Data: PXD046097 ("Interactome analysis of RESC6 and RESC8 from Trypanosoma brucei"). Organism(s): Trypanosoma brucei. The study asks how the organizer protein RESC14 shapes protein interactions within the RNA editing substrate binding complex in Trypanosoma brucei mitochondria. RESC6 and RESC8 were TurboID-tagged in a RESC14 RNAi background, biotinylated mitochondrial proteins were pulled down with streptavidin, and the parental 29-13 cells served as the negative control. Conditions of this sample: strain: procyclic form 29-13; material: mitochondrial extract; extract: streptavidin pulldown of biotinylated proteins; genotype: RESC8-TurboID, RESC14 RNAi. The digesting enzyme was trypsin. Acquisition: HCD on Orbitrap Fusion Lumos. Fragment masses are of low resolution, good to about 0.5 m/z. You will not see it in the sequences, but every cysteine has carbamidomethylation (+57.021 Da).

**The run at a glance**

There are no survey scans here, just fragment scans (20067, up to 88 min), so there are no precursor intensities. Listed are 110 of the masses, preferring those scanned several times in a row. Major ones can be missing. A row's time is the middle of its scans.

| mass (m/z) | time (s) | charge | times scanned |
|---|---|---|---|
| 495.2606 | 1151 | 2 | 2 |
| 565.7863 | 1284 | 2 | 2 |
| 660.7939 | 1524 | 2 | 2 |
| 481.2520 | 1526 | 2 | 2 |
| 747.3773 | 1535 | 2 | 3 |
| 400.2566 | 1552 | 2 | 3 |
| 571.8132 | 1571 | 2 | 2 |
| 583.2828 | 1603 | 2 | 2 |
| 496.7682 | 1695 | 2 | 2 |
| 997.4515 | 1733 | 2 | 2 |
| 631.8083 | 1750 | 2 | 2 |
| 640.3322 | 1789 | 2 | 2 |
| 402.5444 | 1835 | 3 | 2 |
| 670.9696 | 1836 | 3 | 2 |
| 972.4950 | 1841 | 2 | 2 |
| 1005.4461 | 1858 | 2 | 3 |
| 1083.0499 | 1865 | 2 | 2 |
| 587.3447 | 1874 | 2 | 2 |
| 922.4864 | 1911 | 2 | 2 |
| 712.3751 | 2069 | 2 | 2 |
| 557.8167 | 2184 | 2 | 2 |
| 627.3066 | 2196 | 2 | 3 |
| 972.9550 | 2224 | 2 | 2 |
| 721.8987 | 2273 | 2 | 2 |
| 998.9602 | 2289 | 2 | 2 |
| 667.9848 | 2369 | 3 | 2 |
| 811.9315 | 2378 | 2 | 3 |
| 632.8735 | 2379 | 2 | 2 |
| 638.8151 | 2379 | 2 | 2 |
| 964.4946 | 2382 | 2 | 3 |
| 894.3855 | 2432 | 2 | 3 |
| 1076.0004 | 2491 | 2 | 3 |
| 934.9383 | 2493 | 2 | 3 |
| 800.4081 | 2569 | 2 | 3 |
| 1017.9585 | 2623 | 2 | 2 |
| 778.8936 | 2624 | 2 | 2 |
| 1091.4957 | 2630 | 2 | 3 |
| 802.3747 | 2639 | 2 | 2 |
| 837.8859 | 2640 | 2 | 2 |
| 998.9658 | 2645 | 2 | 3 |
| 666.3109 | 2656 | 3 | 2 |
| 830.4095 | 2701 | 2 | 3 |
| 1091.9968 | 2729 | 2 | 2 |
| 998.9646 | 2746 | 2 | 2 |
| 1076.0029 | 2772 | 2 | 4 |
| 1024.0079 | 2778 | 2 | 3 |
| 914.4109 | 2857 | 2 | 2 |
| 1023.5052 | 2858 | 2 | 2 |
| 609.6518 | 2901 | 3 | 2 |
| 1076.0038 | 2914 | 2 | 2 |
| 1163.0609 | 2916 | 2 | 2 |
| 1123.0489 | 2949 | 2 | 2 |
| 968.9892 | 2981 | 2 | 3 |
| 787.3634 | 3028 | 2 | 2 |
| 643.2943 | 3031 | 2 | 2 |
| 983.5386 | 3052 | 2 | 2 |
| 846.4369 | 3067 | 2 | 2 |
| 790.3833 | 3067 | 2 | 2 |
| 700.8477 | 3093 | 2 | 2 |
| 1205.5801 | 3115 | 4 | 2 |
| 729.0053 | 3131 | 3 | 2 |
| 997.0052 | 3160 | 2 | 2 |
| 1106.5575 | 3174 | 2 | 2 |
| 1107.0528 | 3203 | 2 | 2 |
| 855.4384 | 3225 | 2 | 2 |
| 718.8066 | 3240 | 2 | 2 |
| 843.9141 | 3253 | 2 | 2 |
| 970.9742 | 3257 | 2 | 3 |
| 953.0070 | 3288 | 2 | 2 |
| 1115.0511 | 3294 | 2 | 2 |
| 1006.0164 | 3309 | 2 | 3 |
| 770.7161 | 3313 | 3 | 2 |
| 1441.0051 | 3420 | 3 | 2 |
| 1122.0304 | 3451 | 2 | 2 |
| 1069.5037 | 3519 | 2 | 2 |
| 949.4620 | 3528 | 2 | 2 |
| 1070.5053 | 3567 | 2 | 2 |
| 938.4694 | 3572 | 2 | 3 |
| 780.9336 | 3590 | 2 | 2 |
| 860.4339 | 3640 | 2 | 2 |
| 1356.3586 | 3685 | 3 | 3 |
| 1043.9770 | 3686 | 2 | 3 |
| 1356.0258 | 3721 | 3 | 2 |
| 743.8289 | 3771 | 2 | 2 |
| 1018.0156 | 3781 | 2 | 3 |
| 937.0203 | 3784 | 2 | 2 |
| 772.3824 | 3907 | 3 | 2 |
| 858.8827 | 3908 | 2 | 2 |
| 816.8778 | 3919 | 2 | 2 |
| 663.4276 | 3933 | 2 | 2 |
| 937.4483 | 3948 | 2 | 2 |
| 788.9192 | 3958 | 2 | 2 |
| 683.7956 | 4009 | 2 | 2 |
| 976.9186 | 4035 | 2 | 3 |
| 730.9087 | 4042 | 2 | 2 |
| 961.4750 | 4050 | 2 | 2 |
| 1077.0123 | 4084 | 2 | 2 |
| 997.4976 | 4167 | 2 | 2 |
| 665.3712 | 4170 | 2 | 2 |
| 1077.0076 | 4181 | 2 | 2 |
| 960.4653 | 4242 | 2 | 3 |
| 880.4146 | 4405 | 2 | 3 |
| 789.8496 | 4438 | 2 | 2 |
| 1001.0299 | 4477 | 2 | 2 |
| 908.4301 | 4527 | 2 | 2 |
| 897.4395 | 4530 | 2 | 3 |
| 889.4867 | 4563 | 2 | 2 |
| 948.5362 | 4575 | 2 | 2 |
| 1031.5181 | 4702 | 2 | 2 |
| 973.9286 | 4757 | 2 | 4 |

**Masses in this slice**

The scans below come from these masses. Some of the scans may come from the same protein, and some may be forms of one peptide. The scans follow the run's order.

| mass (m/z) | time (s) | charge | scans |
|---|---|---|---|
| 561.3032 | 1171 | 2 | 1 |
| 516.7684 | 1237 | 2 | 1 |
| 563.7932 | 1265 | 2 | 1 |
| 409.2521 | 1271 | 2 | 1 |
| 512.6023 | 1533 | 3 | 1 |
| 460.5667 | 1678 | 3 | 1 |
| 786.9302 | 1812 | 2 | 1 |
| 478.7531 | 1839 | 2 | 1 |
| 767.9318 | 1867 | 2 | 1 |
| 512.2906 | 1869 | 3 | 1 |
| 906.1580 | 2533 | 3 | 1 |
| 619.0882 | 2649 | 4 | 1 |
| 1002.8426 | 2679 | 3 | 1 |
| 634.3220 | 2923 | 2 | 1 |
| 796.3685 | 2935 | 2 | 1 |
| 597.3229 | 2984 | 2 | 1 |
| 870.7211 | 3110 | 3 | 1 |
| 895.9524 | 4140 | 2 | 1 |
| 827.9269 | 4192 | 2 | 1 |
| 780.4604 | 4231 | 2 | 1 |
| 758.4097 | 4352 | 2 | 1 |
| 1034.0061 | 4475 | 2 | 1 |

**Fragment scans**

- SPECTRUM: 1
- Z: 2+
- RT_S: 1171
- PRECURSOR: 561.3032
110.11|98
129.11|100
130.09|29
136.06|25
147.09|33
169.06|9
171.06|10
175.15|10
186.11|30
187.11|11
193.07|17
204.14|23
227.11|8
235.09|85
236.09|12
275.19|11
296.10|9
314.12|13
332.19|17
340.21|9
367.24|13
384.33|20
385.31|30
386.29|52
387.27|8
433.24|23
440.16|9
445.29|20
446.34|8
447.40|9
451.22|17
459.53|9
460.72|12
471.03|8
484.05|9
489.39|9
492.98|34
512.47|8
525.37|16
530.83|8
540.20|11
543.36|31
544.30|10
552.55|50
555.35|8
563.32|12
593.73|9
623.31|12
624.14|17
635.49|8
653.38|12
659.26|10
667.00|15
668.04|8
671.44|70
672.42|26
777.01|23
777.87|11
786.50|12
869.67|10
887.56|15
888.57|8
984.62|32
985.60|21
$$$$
Peptide: HPTDPELGKK
Estimated probability: 98%
Peaks accounted for: 129.11 = y1-H2O | 235.09 = b2 | 671.44 = y6 | 552.55 = parent-H2O^2 | 492.98 = y9^2 | 147.09 = y1 | 984.62 = y9 | 672.42 = y6 isotope | 433.24 = b4-H2O | 985.60 = y9 isotope | 445.29 = y4 | 451.22 = b4 | 332.19 = y3 | 887.56 = y8 | 314.12 = y3-H2O | 786.50 = y7 | 653.38 = y6-H2O | 275.19 = y2 | 659.26 = b6-H2O | 446.34 = y4 isotope | 888.57 = y8 isotope

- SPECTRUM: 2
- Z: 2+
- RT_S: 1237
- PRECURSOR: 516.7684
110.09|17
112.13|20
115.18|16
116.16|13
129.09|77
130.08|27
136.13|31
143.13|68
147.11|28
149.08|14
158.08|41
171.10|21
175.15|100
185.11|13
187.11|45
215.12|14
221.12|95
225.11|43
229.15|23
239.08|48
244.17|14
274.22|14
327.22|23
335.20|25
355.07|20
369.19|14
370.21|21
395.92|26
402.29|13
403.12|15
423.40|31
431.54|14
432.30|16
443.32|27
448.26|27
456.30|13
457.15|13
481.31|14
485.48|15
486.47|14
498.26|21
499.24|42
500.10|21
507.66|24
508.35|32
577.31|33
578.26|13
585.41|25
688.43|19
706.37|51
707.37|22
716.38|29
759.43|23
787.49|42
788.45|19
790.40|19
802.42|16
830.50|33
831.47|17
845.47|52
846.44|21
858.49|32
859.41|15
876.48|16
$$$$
Peptide: AVREEMAAR
Estimated probability: 99%
Peaks accounted for: 175.15 = y1 | 143.13 = a2 | 706.37 = y6 | 225.11 = y4^2 | 787.49 = b7 | 577.31 = y5 | 858.49 = b8 | 716.38 = b6 | 448.26 = y4 | 585.41 = b5 | 507.66 = parent-H2O^2 | 229.15 = y2-NH3 | 759.43 = a7 | 327.22 = b3 | 707.37 = y6 isotope | 171.10 = b2 | 788.45 = b7 isotope | 688.43 = a6 or y6-H2O | 859.41 = b8 isotope | 481.31 = y8^2 | 578.26 = y5 isotope | 456.30 = b4

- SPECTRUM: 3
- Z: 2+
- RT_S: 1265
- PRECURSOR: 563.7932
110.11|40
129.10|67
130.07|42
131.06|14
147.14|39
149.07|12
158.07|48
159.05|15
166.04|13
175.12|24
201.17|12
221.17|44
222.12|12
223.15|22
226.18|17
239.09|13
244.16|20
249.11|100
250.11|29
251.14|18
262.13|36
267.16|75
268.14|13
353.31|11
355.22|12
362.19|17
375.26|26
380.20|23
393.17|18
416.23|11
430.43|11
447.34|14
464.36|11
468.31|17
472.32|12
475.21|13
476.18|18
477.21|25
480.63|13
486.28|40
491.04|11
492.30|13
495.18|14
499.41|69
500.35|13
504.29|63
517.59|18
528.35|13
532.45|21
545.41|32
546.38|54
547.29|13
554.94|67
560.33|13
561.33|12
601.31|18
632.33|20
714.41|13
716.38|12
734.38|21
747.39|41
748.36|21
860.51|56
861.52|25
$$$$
Peptide: EHIDKELDK
Estimated probability: 99%
Peaks accounted for: 249.11 = b2-H2O | 267.16 = b2 | 499.41 = y8^2 | 554.94 = parent-H2O^2 | 129.10 = y1-H2O | 504.29 = y4 | 860.51 = y7 | 747.39 = y6 | 110.11 = imm(H) | 147.14 = y1 | 262.13 = y2 | 375.26 = y3 | 861.52 = y7 isotope | 477.21 = b4-H2O | 380.20 = b3 | 748.36 = y6 isotope | 734.38 = b6-H2O | 632.33 = y5 | 362.19 = b3-H2O | 495.18 = b4 | 239.09 = a2

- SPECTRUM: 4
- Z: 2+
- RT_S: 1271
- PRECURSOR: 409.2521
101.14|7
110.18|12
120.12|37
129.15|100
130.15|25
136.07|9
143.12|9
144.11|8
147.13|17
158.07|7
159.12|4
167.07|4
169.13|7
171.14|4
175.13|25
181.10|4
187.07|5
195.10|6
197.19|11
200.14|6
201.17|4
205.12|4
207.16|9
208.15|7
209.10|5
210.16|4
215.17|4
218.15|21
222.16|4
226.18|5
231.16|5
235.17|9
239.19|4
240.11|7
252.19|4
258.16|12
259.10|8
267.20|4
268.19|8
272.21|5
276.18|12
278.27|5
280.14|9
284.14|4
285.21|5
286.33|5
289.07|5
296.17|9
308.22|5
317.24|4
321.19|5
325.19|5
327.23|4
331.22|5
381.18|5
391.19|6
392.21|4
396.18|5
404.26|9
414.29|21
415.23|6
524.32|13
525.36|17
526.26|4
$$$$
Peptide: FKQPVAK
Estimated probability: 99%
Peaks accounted for: 129.15 = y1-H2O | 218.15 = y2 | 414.29 = y4 | 147.13 = y1 | 525.36 = y5-NH3 | 276.18 = b2 | 258.16 = b2-H2O | 404.26 = b3 | 200.14 = y2-H2O | 415.23 = y4 isotope | 317.24 = y3 | 526.26 = y5-NH3 isotope

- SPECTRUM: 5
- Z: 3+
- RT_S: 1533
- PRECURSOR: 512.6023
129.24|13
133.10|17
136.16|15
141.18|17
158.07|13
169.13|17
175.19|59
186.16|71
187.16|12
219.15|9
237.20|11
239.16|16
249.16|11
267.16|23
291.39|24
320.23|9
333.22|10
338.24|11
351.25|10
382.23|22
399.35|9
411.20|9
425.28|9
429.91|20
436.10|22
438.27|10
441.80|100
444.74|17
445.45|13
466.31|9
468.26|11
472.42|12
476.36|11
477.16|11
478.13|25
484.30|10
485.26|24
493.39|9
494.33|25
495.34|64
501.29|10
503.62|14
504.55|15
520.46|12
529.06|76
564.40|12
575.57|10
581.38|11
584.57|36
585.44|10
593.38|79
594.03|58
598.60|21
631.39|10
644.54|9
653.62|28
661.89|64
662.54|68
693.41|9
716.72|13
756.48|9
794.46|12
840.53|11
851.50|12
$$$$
Peptide: NVHEAQFEHLRR
Estimated probability: 99%
Peaks accounted for: 441.80 = y10^3 | 593.38 = y9^2 | 529.06 = y8^2 | 186.16 = a2 | 661.89 = y10^2 | 175.19 = y1 | 478.13 = b8^2 | 581.38 = y4 | 351.25 = b3 | 333.22 = b3-H2O | 493.39 = y7^2 | 693.41 = y5-NH3

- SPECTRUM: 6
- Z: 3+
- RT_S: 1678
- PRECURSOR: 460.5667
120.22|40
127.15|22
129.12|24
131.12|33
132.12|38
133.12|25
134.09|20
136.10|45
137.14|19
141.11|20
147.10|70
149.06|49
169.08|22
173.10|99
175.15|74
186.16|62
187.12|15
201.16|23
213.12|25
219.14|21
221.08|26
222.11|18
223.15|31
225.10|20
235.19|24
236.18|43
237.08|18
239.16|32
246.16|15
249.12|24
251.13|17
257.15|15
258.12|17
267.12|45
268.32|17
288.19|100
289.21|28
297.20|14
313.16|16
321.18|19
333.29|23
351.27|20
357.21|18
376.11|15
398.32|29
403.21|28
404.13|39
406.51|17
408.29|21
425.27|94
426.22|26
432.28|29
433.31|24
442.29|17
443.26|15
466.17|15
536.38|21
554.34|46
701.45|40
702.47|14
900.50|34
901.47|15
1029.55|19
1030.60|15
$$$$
Peptide: NVHEAQFEHLR
Estimated probability: 99%
Peaks accounted for: 288.19 = y2 | 425.27 = y3 | 175.15 = y1 | 186.16 = a2 | 554.34 = y4 | 267.12 = b5-H2O^2 | 120.22 = imm(F) | 701.45 = y5 | 900.50 = y7 | 426.22 = y3 isotope | 213.12 = y3^2 | 408.29 = y3-NH3 | 351.27 = b3 or y5^2 | 1029.55 = y8 | 901.47 = y7 isotope | 1030.60 = y8 isotope | 702.47 = y5 isotope

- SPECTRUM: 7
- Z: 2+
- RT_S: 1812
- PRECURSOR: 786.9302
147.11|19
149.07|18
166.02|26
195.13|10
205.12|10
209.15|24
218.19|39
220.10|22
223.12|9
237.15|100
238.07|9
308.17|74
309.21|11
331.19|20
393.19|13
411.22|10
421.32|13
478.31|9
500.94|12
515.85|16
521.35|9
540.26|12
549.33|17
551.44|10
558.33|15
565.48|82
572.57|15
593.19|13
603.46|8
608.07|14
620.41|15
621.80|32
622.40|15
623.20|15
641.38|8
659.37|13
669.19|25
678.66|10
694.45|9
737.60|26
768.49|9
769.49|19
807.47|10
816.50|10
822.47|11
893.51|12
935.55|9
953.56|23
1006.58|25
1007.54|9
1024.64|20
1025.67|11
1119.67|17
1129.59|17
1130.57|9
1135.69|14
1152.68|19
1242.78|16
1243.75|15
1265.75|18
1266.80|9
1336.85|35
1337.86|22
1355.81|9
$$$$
Peptide: VHALQAHQDELLAK
Estimated probability: 99%
Peaks accounted for: 237.15 = b2 | 565.48 = b10^2 | 308.17 = b3 | 218.19 = y2 | 1336.85 = y12 | 621.80 = b11^2 | 737.60 = y13^2 | 1006.58 = y9-H2O | 209.15 = a2 | 953.56 = y8 | 1337.86 = y12 isotope | 1024.64 = y9 | 331.19 = y3 | 1152.68 = y10 | 147.11 = y1 | 1265.75 = y11 | 1129.59 = b10 | 549.33 = b5 | 1242.78 = b11 | 620.41 = b6 | 1243.75 = b11 isotope | 421.32 = b4 | 500.94 = b9^2 | 1025.67 = y9 isotope | 816.50 = y7 | 521.35 = a5 | 935.55 = y8-H2O | 1130.57 = b10 isotope | 1266.80 = y11 isotope | 1355.81 = b12 | 603.46 = b6-NH3

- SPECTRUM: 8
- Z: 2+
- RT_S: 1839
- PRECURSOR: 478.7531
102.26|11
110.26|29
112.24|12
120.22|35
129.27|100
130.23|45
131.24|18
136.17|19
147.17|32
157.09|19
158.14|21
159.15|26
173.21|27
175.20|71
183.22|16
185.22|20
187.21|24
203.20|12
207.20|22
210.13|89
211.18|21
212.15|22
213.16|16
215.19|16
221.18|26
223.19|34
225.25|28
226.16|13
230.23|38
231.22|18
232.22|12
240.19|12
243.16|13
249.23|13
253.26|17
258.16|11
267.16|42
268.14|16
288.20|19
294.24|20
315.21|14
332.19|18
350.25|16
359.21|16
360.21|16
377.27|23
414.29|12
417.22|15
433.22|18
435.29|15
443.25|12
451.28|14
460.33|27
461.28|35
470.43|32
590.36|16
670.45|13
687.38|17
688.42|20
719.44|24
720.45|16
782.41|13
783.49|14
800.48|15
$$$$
Peptide: RLYFSDR
Estimated probability: 75%
Peaks accounted for: 129.27 = a1 | 175.20 = y1 | 120.22 = imm(F) | 377.27 = y3 | 158.14 = y1-NH3 | 136.17 = imm(Y) | 157.09 = y1-H2O | 433.22 = b3 | 253.26 = b2-NH3 | 687.38 = y5 | 359.21 = y3-H2O | 800.48 = y6 | 782.41 = b6

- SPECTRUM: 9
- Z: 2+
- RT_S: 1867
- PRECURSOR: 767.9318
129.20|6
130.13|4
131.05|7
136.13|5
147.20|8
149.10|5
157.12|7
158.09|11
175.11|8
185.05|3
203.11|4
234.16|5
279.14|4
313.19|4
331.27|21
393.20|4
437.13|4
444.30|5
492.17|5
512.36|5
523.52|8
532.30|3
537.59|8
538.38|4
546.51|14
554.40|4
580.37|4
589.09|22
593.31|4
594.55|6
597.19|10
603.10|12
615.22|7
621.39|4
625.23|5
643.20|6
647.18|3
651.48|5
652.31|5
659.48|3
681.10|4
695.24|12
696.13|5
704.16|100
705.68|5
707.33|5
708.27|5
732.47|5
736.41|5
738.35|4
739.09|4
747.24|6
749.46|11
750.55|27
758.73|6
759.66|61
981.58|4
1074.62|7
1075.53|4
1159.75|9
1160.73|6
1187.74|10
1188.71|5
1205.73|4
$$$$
Peptide: RQIRPYYNLPSK
Estimated probability: 99%
Peaks accounted for: 331.27 = y3 | 546.51 = b8^2 | 603.10 = b9^2 | 695.24 = b11^2 | 1187.74 = b9-NH3 | 147.20 = y1 | 1074.62 = b8-NH3 | 651.48 = b5 | 234.16 = y2 | 444.30 = y4 | 1188.71 = b9-NH3 isotope | 136.13 = imm(Y) | 313.19 = y3-H2O | 554.40 = b4 | 1075.53 = b8-NH3 isotope | 981.58 = y8

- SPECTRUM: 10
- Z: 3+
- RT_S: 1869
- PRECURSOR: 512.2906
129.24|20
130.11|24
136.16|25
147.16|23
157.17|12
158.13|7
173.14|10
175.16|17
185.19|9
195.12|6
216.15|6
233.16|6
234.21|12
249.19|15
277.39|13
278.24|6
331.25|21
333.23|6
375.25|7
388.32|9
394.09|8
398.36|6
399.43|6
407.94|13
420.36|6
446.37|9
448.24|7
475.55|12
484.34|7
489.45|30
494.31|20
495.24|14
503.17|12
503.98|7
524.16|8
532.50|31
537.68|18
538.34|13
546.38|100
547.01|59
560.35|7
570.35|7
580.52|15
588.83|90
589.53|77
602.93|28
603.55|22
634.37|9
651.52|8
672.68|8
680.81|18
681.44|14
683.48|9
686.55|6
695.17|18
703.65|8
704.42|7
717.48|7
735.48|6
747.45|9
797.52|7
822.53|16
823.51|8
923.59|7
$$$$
Same neutral mass as scan 9, at another charge and at about the same time. The peaks in common include scan 9's b8^2, b9^2, b11^2, y1, y2 and y3.
Peptide: RQIRPYYNLPSK
Estimated probability: 99%
Peaks accounted for: 546.38 = b8^2 | 489.45 = b7^2 | 602.93 = b9^2 | 136.16 = imm(Y) | 130.11 = y1-NH3 | 147.16 = y1 | 331.25 = y3 | 129.24 = a1 or y1-H2O | 695.17 = b11^2 | 407.94 = b6^2 | 234.21 = y2 | 634.37 = b5-NH3 | 560.35 = y9-H2O^2 | 398.36 = b3 | 216.15 = y2-H2O

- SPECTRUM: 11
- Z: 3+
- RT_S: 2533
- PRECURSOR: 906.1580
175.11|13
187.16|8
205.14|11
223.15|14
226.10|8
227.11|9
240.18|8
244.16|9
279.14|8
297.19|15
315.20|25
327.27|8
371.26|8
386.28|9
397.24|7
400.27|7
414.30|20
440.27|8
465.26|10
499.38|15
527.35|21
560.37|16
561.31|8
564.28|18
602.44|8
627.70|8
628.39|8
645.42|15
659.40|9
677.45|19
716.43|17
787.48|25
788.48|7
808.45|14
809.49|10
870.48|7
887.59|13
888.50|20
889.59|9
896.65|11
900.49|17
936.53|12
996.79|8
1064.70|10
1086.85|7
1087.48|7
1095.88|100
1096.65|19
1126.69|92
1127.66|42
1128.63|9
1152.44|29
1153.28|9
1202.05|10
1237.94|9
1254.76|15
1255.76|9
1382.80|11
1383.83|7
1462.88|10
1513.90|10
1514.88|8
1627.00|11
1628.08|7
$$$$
Peptide: DKAVIPTHEVLMQKPELAAGSTPGAR
Estimated probability: 99%
Peaks accounted for: 1095.88 = y21^2 | 1126.69 = y12 | 1127.66 = y12 isotope | 1152.44 = y22^2 | 787.48 = y9 | 315.20 = b3 | 527.35 = b5 | 414.30 = b4 | 716.43 = y8 | 499.38 = a5 or y15-H2O^3 | 297.19 = b3-H2O | 1254.76 = y13 | 645.42 = y7 | 175.11 = y1 | 1382.80 = y14 | 1627.00 = y16 | 1513.90 = y15 | 1462.88 = b13 | 1202.05 = y23^2 | 244.16 = b2 | 1255.76 = y13 isotope | 227.11 = b2-NH3 | 386.28 = a4 | 1514.88 = y15 isotope | 996.79 = y19^2 | 602.44 = b11^2 | 226.10 = b2-H2O | 788.48 = y9 isotope | 1086.85 = y21-H2O^2 | 1628.08 = y16 isotope | 400.27 = y4 | 1383.83 = y14 isotope | 397.24 = b4-NH3

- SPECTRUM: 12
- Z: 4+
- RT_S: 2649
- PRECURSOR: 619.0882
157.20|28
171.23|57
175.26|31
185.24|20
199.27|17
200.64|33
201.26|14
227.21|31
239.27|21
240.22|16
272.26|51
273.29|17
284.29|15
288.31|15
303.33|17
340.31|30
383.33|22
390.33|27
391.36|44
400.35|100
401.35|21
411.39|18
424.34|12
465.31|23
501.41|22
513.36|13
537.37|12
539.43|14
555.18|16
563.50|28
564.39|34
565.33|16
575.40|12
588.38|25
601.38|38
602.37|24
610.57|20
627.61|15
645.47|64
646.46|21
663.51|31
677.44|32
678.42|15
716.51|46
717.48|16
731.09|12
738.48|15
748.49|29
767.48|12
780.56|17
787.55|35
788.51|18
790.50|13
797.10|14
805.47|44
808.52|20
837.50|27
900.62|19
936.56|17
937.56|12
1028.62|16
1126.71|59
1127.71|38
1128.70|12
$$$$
Relative to scan 11, the neutral mass is about 243.13 Da lighter. Shared peaks include that scan's y1, y4, y7, y8, y9 and y12. Shifted by that mass: scan 11's b4 to 171.23 (b2 here), b5 to 284.29 (b3 here).
Peptide: AVIPTHEVLMQKPELAAGSTPGAR
Estimated probability: 99%
Peaks accounted for: 400.35 = y4 | 645.47 = y7 | 1126.71 = y12 | 171.23 = b2 | 716.51 = y8 | 1127.71 = y12 isotope | 787.55 = y9 | 200.64 = y4^2 | 175.26 = y1 | 748.49 = b7 | 157.20 = y1-H2O | 588.38 = y6 | 501.41 = y5 | 383.33 = y4-NH3 | 401.35 = y4 isotope | 646.46 = y7 isotope | 610.57 = b11^2 or b17^3 | 900.62 = y10 | 788.51 = y9 isotope | 303.33 = y3 | 1028.62 = b20-H2O^2 | 717.48 = y8 isotope | 284.29 = b3 | 731.09 = y21^3 | 424.34 = b8^2

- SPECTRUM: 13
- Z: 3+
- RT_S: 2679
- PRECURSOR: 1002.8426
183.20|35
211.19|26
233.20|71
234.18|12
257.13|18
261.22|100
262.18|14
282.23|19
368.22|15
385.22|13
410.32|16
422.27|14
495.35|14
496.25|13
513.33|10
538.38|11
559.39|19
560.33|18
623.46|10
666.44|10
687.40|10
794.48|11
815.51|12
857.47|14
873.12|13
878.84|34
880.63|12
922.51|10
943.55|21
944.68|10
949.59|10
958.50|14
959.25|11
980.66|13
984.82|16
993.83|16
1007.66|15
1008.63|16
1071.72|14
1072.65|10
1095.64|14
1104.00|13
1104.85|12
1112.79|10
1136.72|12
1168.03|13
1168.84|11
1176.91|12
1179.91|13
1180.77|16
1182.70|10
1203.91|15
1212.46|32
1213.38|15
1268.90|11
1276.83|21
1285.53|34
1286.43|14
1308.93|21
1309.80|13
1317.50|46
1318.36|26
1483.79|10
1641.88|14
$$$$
Peptide: LFLPIAQQQQQQQQQQQQQQHM[Oxidation]QK
Estimated probability: 99%
Peaks accounted for: 261.22 = b2 | 233.20 = a2 | 1317.50 = y21^2 | 878.84 = y21^3 | 1212.46 = y19^2 | 943.55 = y7 | 559.39 = y4 | 984.82 = y15^2 | 1071.72 = y8 | 422.27 = y3 | 1176.91 = y18^2 | 815.51 = y6 | 1268.90 = y20^2 | 1072.65 = y8 isotope | 687.40 = y5 | 944.68 = y7 isotope | 1112.79 = y17^2 | 1182.70 = y9-NH3

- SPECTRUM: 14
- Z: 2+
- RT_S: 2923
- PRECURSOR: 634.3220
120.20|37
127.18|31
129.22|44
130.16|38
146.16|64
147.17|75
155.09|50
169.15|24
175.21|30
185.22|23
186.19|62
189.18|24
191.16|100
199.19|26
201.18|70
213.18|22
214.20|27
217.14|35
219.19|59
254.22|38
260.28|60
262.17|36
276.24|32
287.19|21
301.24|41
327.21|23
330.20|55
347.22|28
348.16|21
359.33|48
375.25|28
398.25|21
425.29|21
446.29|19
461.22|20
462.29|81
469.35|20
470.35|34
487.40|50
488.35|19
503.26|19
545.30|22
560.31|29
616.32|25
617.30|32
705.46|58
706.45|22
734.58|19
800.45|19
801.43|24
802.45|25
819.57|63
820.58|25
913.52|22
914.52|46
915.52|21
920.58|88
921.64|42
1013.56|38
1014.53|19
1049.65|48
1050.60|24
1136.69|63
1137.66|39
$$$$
Peptide: MSETNAFQVLK
Estimated probability: 99%
Peaks accounted for: 191.16 = a2 | 920.58 = y8 | 147.17 = y1 | 201.18 = b2-H2O | 1136.69 = y10 | 819.57 = y7 | 260.28 = y2 | 219.19 = b2 | 705.46 = y6 | 330.20 = b3-H2O | 487.40 = y4 | 359.33 = y3 | 1049.65 = y9 | 129.22 = y1-H2O | 921.64 = y8 isotope | 1137.66 = y10 isotope | 120.20 = imm(F) | 616.32 = b6-H2O | 820.58 = y7 isotope | 802.45 = y7-NH3 | 1050.60 = y9 isotope | 706.45 = y6 isotope | 545.30 = b5-H2O | 348.16 = b3 | 469.35 = y4-H2O | 488.35 = y4 isotope

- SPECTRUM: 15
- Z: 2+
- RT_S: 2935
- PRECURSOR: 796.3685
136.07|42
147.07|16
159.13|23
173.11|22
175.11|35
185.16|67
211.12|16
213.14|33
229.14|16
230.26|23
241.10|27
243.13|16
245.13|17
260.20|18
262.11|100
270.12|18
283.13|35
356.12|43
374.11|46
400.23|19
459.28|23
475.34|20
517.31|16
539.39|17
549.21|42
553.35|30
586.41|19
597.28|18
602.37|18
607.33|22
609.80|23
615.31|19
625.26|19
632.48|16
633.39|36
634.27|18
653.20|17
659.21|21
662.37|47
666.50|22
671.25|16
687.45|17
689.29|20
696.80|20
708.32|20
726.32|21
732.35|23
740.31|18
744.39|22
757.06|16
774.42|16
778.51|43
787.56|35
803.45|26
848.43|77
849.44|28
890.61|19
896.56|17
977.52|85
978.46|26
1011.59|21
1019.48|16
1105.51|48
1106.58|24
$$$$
Peptide: EEDLKEWLGDDSR
Estimated probability: 99%
Peaks accounted for: 262.11 = y2 | 977.52 = y8 | 848.43 = y7 | 1105.51 = y9 | 662.37 = y6 | 374.11 = b3 | 356.12 = b3-H2O | 549.21 = y5 | 175.11 = y1 | 787.56 = parent-H2O^2 | 553.35 = y9^2 | 849.44 = y7 isotope | 241.10 = b2-H2O | 978.46 = y8 isotope | 1106.58 = y9 isotope | 159.13 = imm(W) | 459.28 = a4 | 609.80 = y10^2 | 744.39 = b6 | 726.32 = b6-H2O | 615.31 = b5 | 597.28 = b5-H2O | 245.13 = y2-NH3

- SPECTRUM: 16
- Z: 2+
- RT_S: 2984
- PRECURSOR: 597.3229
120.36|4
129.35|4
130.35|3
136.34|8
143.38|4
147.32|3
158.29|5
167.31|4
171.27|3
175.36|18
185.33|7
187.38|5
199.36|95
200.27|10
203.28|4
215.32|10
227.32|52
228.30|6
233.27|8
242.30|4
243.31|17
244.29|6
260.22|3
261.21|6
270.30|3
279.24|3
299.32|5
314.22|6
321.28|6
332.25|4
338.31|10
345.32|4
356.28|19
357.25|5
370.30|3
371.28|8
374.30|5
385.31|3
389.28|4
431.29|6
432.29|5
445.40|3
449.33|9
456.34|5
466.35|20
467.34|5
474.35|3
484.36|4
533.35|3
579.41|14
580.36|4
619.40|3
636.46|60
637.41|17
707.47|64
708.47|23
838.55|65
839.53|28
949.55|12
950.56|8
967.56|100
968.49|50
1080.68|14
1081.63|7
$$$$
Peptide: LLEMAGIQYR
Estimated probability: 99%
Peaks accounted for: 967.56 = y8 | 199.36 = a2 | 838.55 = y7 | 707.47 = y6 | 636.46 = y5 | 227.32 = b2 | 968.49 = y8 isotope | 708.47 = y6 isotope | 466.35 = y3 | 356.28 = b3 | 175.36 = y1 | 637.41 = y5 isotope | 579.41 = y4 | 1080.68 = y9 | 949.55 = y8-H2O | 338.31 = y2 or b3-H2O | 449.33 = y3-NH3 | 1081.63 = y9 isotope | 321.28 = y2-NH3 | 158.29 = y1-NH3 | 467.34 = y3 isotope | 357.25 = b3 isotope | 484.36 = y8^2 | 580.36 = y4 isotope | 619.40 = y5-NH3

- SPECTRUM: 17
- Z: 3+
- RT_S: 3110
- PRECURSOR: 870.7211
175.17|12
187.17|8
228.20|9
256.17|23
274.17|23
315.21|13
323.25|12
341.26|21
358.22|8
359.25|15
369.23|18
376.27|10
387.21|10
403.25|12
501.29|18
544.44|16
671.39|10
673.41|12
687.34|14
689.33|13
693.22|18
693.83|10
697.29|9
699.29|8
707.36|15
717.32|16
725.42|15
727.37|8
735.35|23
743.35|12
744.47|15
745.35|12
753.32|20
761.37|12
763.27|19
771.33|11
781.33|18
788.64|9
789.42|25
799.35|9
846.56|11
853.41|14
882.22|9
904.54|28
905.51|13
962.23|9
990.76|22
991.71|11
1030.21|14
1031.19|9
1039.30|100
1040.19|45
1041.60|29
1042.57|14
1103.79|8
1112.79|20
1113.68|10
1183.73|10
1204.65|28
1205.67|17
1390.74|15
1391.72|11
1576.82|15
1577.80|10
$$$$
Peptide: EGSIFPGCADGESVYHCAEGALQR
Estimated probability: 99%
Peaks accounted for: 1039.30 = y19^2 | 1041.60 = y9 | 1204.65 = y10 | 904.54 = y8 | 256.17 = b3-H2O | 274.17 = b3 | 990.76 = y18^2 | 1112.79 = y20^2 | 693.22 = y19^3 | 369.23 = b4-H2O | 1205.67 = y10 isotope | 544.44 = y5 | 1390.74 = y12 | 359.25 = a4 | 1576.82 = y14 | 744.47 = y7 | 1030.21 = y19-H2O^2 | 1042.57 = y9 isotope | 905.51 = y8 isotope | 175.17 = y1 | 673.41 = y6 | 846.56 = y15^2 | 1391.72 = y12 isotope | 1577.80 = y14 isotope | 387.21 = b4 | 962.23 = y17^2 | 882.22 = y16^2 | 187.17 = b2

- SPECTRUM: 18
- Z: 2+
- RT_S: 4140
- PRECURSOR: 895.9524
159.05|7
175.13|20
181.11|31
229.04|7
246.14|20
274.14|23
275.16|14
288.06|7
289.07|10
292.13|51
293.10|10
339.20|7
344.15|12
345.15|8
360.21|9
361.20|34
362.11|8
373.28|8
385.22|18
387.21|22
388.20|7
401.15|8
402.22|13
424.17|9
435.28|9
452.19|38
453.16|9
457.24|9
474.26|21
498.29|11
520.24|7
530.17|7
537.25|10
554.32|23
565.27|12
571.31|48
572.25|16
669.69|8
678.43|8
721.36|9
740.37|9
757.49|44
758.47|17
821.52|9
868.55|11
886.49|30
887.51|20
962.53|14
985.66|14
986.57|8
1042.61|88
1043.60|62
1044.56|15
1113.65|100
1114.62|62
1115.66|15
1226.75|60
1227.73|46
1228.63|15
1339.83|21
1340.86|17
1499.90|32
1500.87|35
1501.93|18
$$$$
Peptide: YQCLLAGVEWPLGER
Estimated probability: 99%
Peaks accounted for: 1113.65 = y10 | 1042.61 = y9 | 1114.62 = y10 isotope | 1043.60 = y9 isotope | 1226.75 = y11 | 292.13 = b2 | 571.31 = y5 | 1227.73 = y11 isotope | 757.49 = y6 | 452.19 = b3 | 1500.87 = y13 isotope | 361.20 = y3 | 1499.90 = y13 | 886.49 = y7 | 554.32 = y5-NH3 | 274.14 = b2-H2O | 474.26 = y4 | 1339.83 = y12 | 175.13 = y1 | 1340.86 = y12 isotope | 758.47 = y6 isotope | 572.25 = y5 isotope | 985.66 = y8 | 565.27 = b4 | 344.15 = y3-NH3 | 868.55 = y7-H2O | 537.25 = a4 | 435.28 = b3-NH3 | 721.36 = a6 | 453.16 = b3 isotope | 740.37 = y6-NH3 | 457.24 = y4-NH3 | 424.17 = a3 | 986.57 = y8 isotope | 362.11 = y3 isotope | 678.43 = b5 | 159.05 = imm(W)

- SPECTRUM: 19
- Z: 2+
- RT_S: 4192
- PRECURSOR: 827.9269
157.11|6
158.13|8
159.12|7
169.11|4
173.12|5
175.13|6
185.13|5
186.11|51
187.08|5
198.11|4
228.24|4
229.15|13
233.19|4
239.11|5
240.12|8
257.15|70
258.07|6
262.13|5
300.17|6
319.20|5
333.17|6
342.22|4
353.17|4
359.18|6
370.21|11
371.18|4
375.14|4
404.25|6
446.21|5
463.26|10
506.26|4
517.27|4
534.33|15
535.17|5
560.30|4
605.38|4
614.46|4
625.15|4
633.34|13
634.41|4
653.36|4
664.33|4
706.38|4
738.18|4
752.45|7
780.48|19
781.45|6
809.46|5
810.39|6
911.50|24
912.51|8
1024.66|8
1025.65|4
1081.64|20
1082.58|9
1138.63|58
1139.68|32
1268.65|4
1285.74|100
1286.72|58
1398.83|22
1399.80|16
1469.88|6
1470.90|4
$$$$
Peptide: NAAIFGGLMFVAGSSGR
Estimated probability: 99%
Peaks accounted for: 1285.74 = y13 | 257.15 = b3 | 1138.63 = y12 | 1286.72 = y13 isotope | 186.11 = b2 | 1139.68 = y12 isotope | 911.50 = y9 | 1398.83 = y14 | 1081.64 = y11 | 780.48 = y8 | 1399.80 = y14 isotope | 534.33 = y6 | 229.15 = a3 | 633.34 = y7 | 370.21 = b4 | 463.26 = y5 | 1082.58 = y11 isotope | 912.51 = y9 isotope | 1024.66 = y10 | 158.13 = a2 or y1-NH3 | 240.12 = b3-NH3 | 157.11 = y1-H2O | 781.45 = y8 isotope | 175.13 = y1 | 1469.88 = y15 | 239.11 = b3-H2O | 319.20 = y3 | 446.21 = y5-NH3 | 535.17 = y6 isotope | 1470.90 = y15 isotope | 634.41 = y7 isotope | 614.46 = b7-NH3 | 371.18 = b4 isotope | 169.11 = b2-NH3 | 353.17 = b4-NH3 | 342.22 = a4 | 1025.65 = y10 isotope | 1268.65 = y13-NH3

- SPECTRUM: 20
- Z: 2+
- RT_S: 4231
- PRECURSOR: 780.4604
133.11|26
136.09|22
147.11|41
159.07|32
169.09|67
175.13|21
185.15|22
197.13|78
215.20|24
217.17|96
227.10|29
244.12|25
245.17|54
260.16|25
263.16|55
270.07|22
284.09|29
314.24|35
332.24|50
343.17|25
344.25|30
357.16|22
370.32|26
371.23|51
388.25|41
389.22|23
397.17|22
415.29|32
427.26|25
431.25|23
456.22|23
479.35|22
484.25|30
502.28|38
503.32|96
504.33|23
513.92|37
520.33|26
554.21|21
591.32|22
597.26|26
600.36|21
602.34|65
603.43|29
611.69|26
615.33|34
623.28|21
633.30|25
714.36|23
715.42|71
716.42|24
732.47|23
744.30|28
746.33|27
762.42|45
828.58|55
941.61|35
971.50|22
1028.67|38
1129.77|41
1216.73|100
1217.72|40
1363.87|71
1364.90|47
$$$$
Peptide: VPFSTSLLLVDQLK
Estimated probability: 99%
Peaks accounted for: 1216.73 = y11 | 503.32 = y4 | 197.13 = b2 | 1363.87 = y12 | 715.42 = y6 | 169.09 = a2 | 602.34 = y5 | 828.58 = y7 | 1364.90 = y12 isotope | 388.25 = y3 | 1129.77 = y10 | 147.11 = y1 | 1217.72 = y11 isotope | 1028.67 = y9 | 941.61 = y8 | 344.25 = b3 | 603.43 = y5 isotope | 370.32 = y3-H2O | 260.16 = y2 | 716.42 = y6 isotope | 431.25 = b4 | 732.47 = b7 | 714.36 = b7-H2O | 591.32 = a6

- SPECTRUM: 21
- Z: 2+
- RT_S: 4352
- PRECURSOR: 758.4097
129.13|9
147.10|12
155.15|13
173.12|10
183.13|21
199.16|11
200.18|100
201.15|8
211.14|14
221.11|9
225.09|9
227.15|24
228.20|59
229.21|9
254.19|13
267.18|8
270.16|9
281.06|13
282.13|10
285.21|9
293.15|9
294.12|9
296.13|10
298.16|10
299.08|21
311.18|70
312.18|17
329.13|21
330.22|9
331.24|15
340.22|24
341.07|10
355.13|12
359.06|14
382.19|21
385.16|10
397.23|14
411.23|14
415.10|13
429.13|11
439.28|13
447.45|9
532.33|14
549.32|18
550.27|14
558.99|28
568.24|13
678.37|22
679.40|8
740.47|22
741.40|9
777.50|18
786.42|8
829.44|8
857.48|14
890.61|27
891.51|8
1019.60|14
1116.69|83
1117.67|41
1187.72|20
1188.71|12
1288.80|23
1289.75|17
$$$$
Peptide: unidentified

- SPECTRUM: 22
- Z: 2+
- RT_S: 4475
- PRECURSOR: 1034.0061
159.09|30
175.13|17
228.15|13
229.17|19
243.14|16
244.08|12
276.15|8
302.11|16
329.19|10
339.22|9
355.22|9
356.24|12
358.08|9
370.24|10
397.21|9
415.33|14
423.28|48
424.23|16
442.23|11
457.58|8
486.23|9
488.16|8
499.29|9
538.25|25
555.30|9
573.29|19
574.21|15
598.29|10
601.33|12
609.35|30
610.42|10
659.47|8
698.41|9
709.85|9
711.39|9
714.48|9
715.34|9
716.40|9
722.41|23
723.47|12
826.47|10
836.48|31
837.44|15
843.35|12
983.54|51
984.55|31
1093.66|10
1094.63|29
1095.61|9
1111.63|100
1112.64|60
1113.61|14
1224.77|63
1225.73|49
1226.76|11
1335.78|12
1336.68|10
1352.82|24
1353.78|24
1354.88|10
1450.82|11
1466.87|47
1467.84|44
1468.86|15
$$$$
Peptide: LDEGWNQIQFNLADFTR
Estimated probability: 99%
Peaks accounted for: 1111.63 = y9 | 1224.77 = y10 | 1112.64 = y9 isotope | 983.54 = y8 | 1225.73 = y10 isotope | 423.28 = y3 | 1466.87 = y12 | 1467.84 = y12 isotope | 836.48 = y7 | 984.55 = y8 isotope | 609.35 = y5 | 159.09 = imm(W) | 538.25 = y4 | 1353.78 = y11 isotope | 1352.82 = y11 | 722.41 = y6 | 573.29 = a5 | 229.17 = b2 | 175.13 = y1 | 424.23 = y3 isotope | 837.44 = y7 isotope | 415.33 = b4 | 843.35 = b7 | 601.33 = b5 | 723.47 = y6 isotope | 826.47 = b7-NH3 | 610.42 = y5 isotope | 358.08 = b3 | 715.34 = b6 | 698.41 = b6-NH3 | 397.21 = b4-H2O | 276.15 = y2

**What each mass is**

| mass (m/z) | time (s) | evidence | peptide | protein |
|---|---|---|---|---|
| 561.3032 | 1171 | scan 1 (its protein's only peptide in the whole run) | HPTDPELGKK | Calpain-like cysteine peptidase, putative cysteine peptidase, Clan CA, family C2, putative (Q4GZ11) (rests on one peptide) |
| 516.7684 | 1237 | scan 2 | AVREEMAAR | 60S ribosomal protein L24, putative (Q38B56) |
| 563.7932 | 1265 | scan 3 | EHIDKELDK | Uncharacterized protein (Q38DK6) |
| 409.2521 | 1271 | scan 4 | FKQPVAK | Glyceraldehyde-3-phosphate dehydrogenase, putative (Q38E18) |
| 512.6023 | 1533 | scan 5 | NVHEAQFEHLRR | Uncharacterized protein (Q38DK6) |
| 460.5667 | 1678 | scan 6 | NVHEAQFEHLR | Uncharacterized protein (Q38DK6) |
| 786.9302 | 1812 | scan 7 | VHALQAHQDELLAK | Uncharacterized protein (Q38DK6) |
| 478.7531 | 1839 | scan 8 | RLYFSDR (uncertain) | CFA20 domain-containing protein (Q38C25), if the peptide is right |
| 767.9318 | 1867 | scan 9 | RQIRPYYNLPSK | Uncharacterized protein (Q38DK6) |
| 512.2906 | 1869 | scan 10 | RQIRPYYNLPSK | Uncharacterized protein (Q38DK6) |
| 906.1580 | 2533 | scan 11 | DKAVIPTHEVLMQKPELAAGSTPGAR | Uncharacterized protein (Q38DK6) |
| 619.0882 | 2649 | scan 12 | AVIPTHEVLMQKPELAAGSTPGAR | Uncharacterized protein (Q38DK6) |
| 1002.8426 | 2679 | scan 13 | LFLPIAQQQQQQQQQQQQQQHM[Oxidation]QK | CFA20 domain-containing protein (Q38C25) |
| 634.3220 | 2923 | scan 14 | MSETNAFQVLK | DoxX (Q584D4) |
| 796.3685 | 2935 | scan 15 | EEDLKEWLGDDSR | Uncharacterized protein (Q38DK6) |
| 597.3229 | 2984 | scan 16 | LLEMAGIQYR | DoxX (Q584D4) |
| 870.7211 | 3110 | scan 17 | EGSIFPGCADGESVYHCAEGALQR | Tb08.10K10.850 |
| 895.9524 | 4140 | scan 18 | YQCLLAGVEWPLGER | Uncharacterized protein (Q383B7) |
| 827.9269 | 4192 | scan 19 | NAAIFGGLMFVAGSSGR | DoxX (Q584D4) |
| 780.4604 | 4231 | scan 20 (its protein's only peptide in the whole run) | VPFSTSLLLVDQLK | Uncharacterized protein (Q38EN9) (rests on one peptide) |
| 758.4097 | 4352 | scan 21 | no label | - |
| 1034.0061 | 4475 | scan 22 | LDEGWNQIQFNLADFTR | CFA20 domain-containing protein (Q38C25) |

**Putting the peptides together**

- Scans 3, 5, 6, 7, 9, 10, 11, 12 and 15: 8 peptides of Uncharacterized protein (Tb09.211.3000, Q38DK6). These scans cover residues 10-21, 48-59, 158-166, 243-255, 342-355 and 385-410 of its 440 residues.
- Scans 13 and 22: 2 peptides of CFA20 domain-containing protein (Tb10.70.5560, Q38C25). These scans cover residues 125-141 and 183-206 of its 294 residues. Scan 8 may belong here too.
- Scans 14, 16 and 19: 3 peptides of DoxX (Tb04.1H19.1060, Q584D4). These scans cover residues 45-54 and 112-139 of its 158 residues.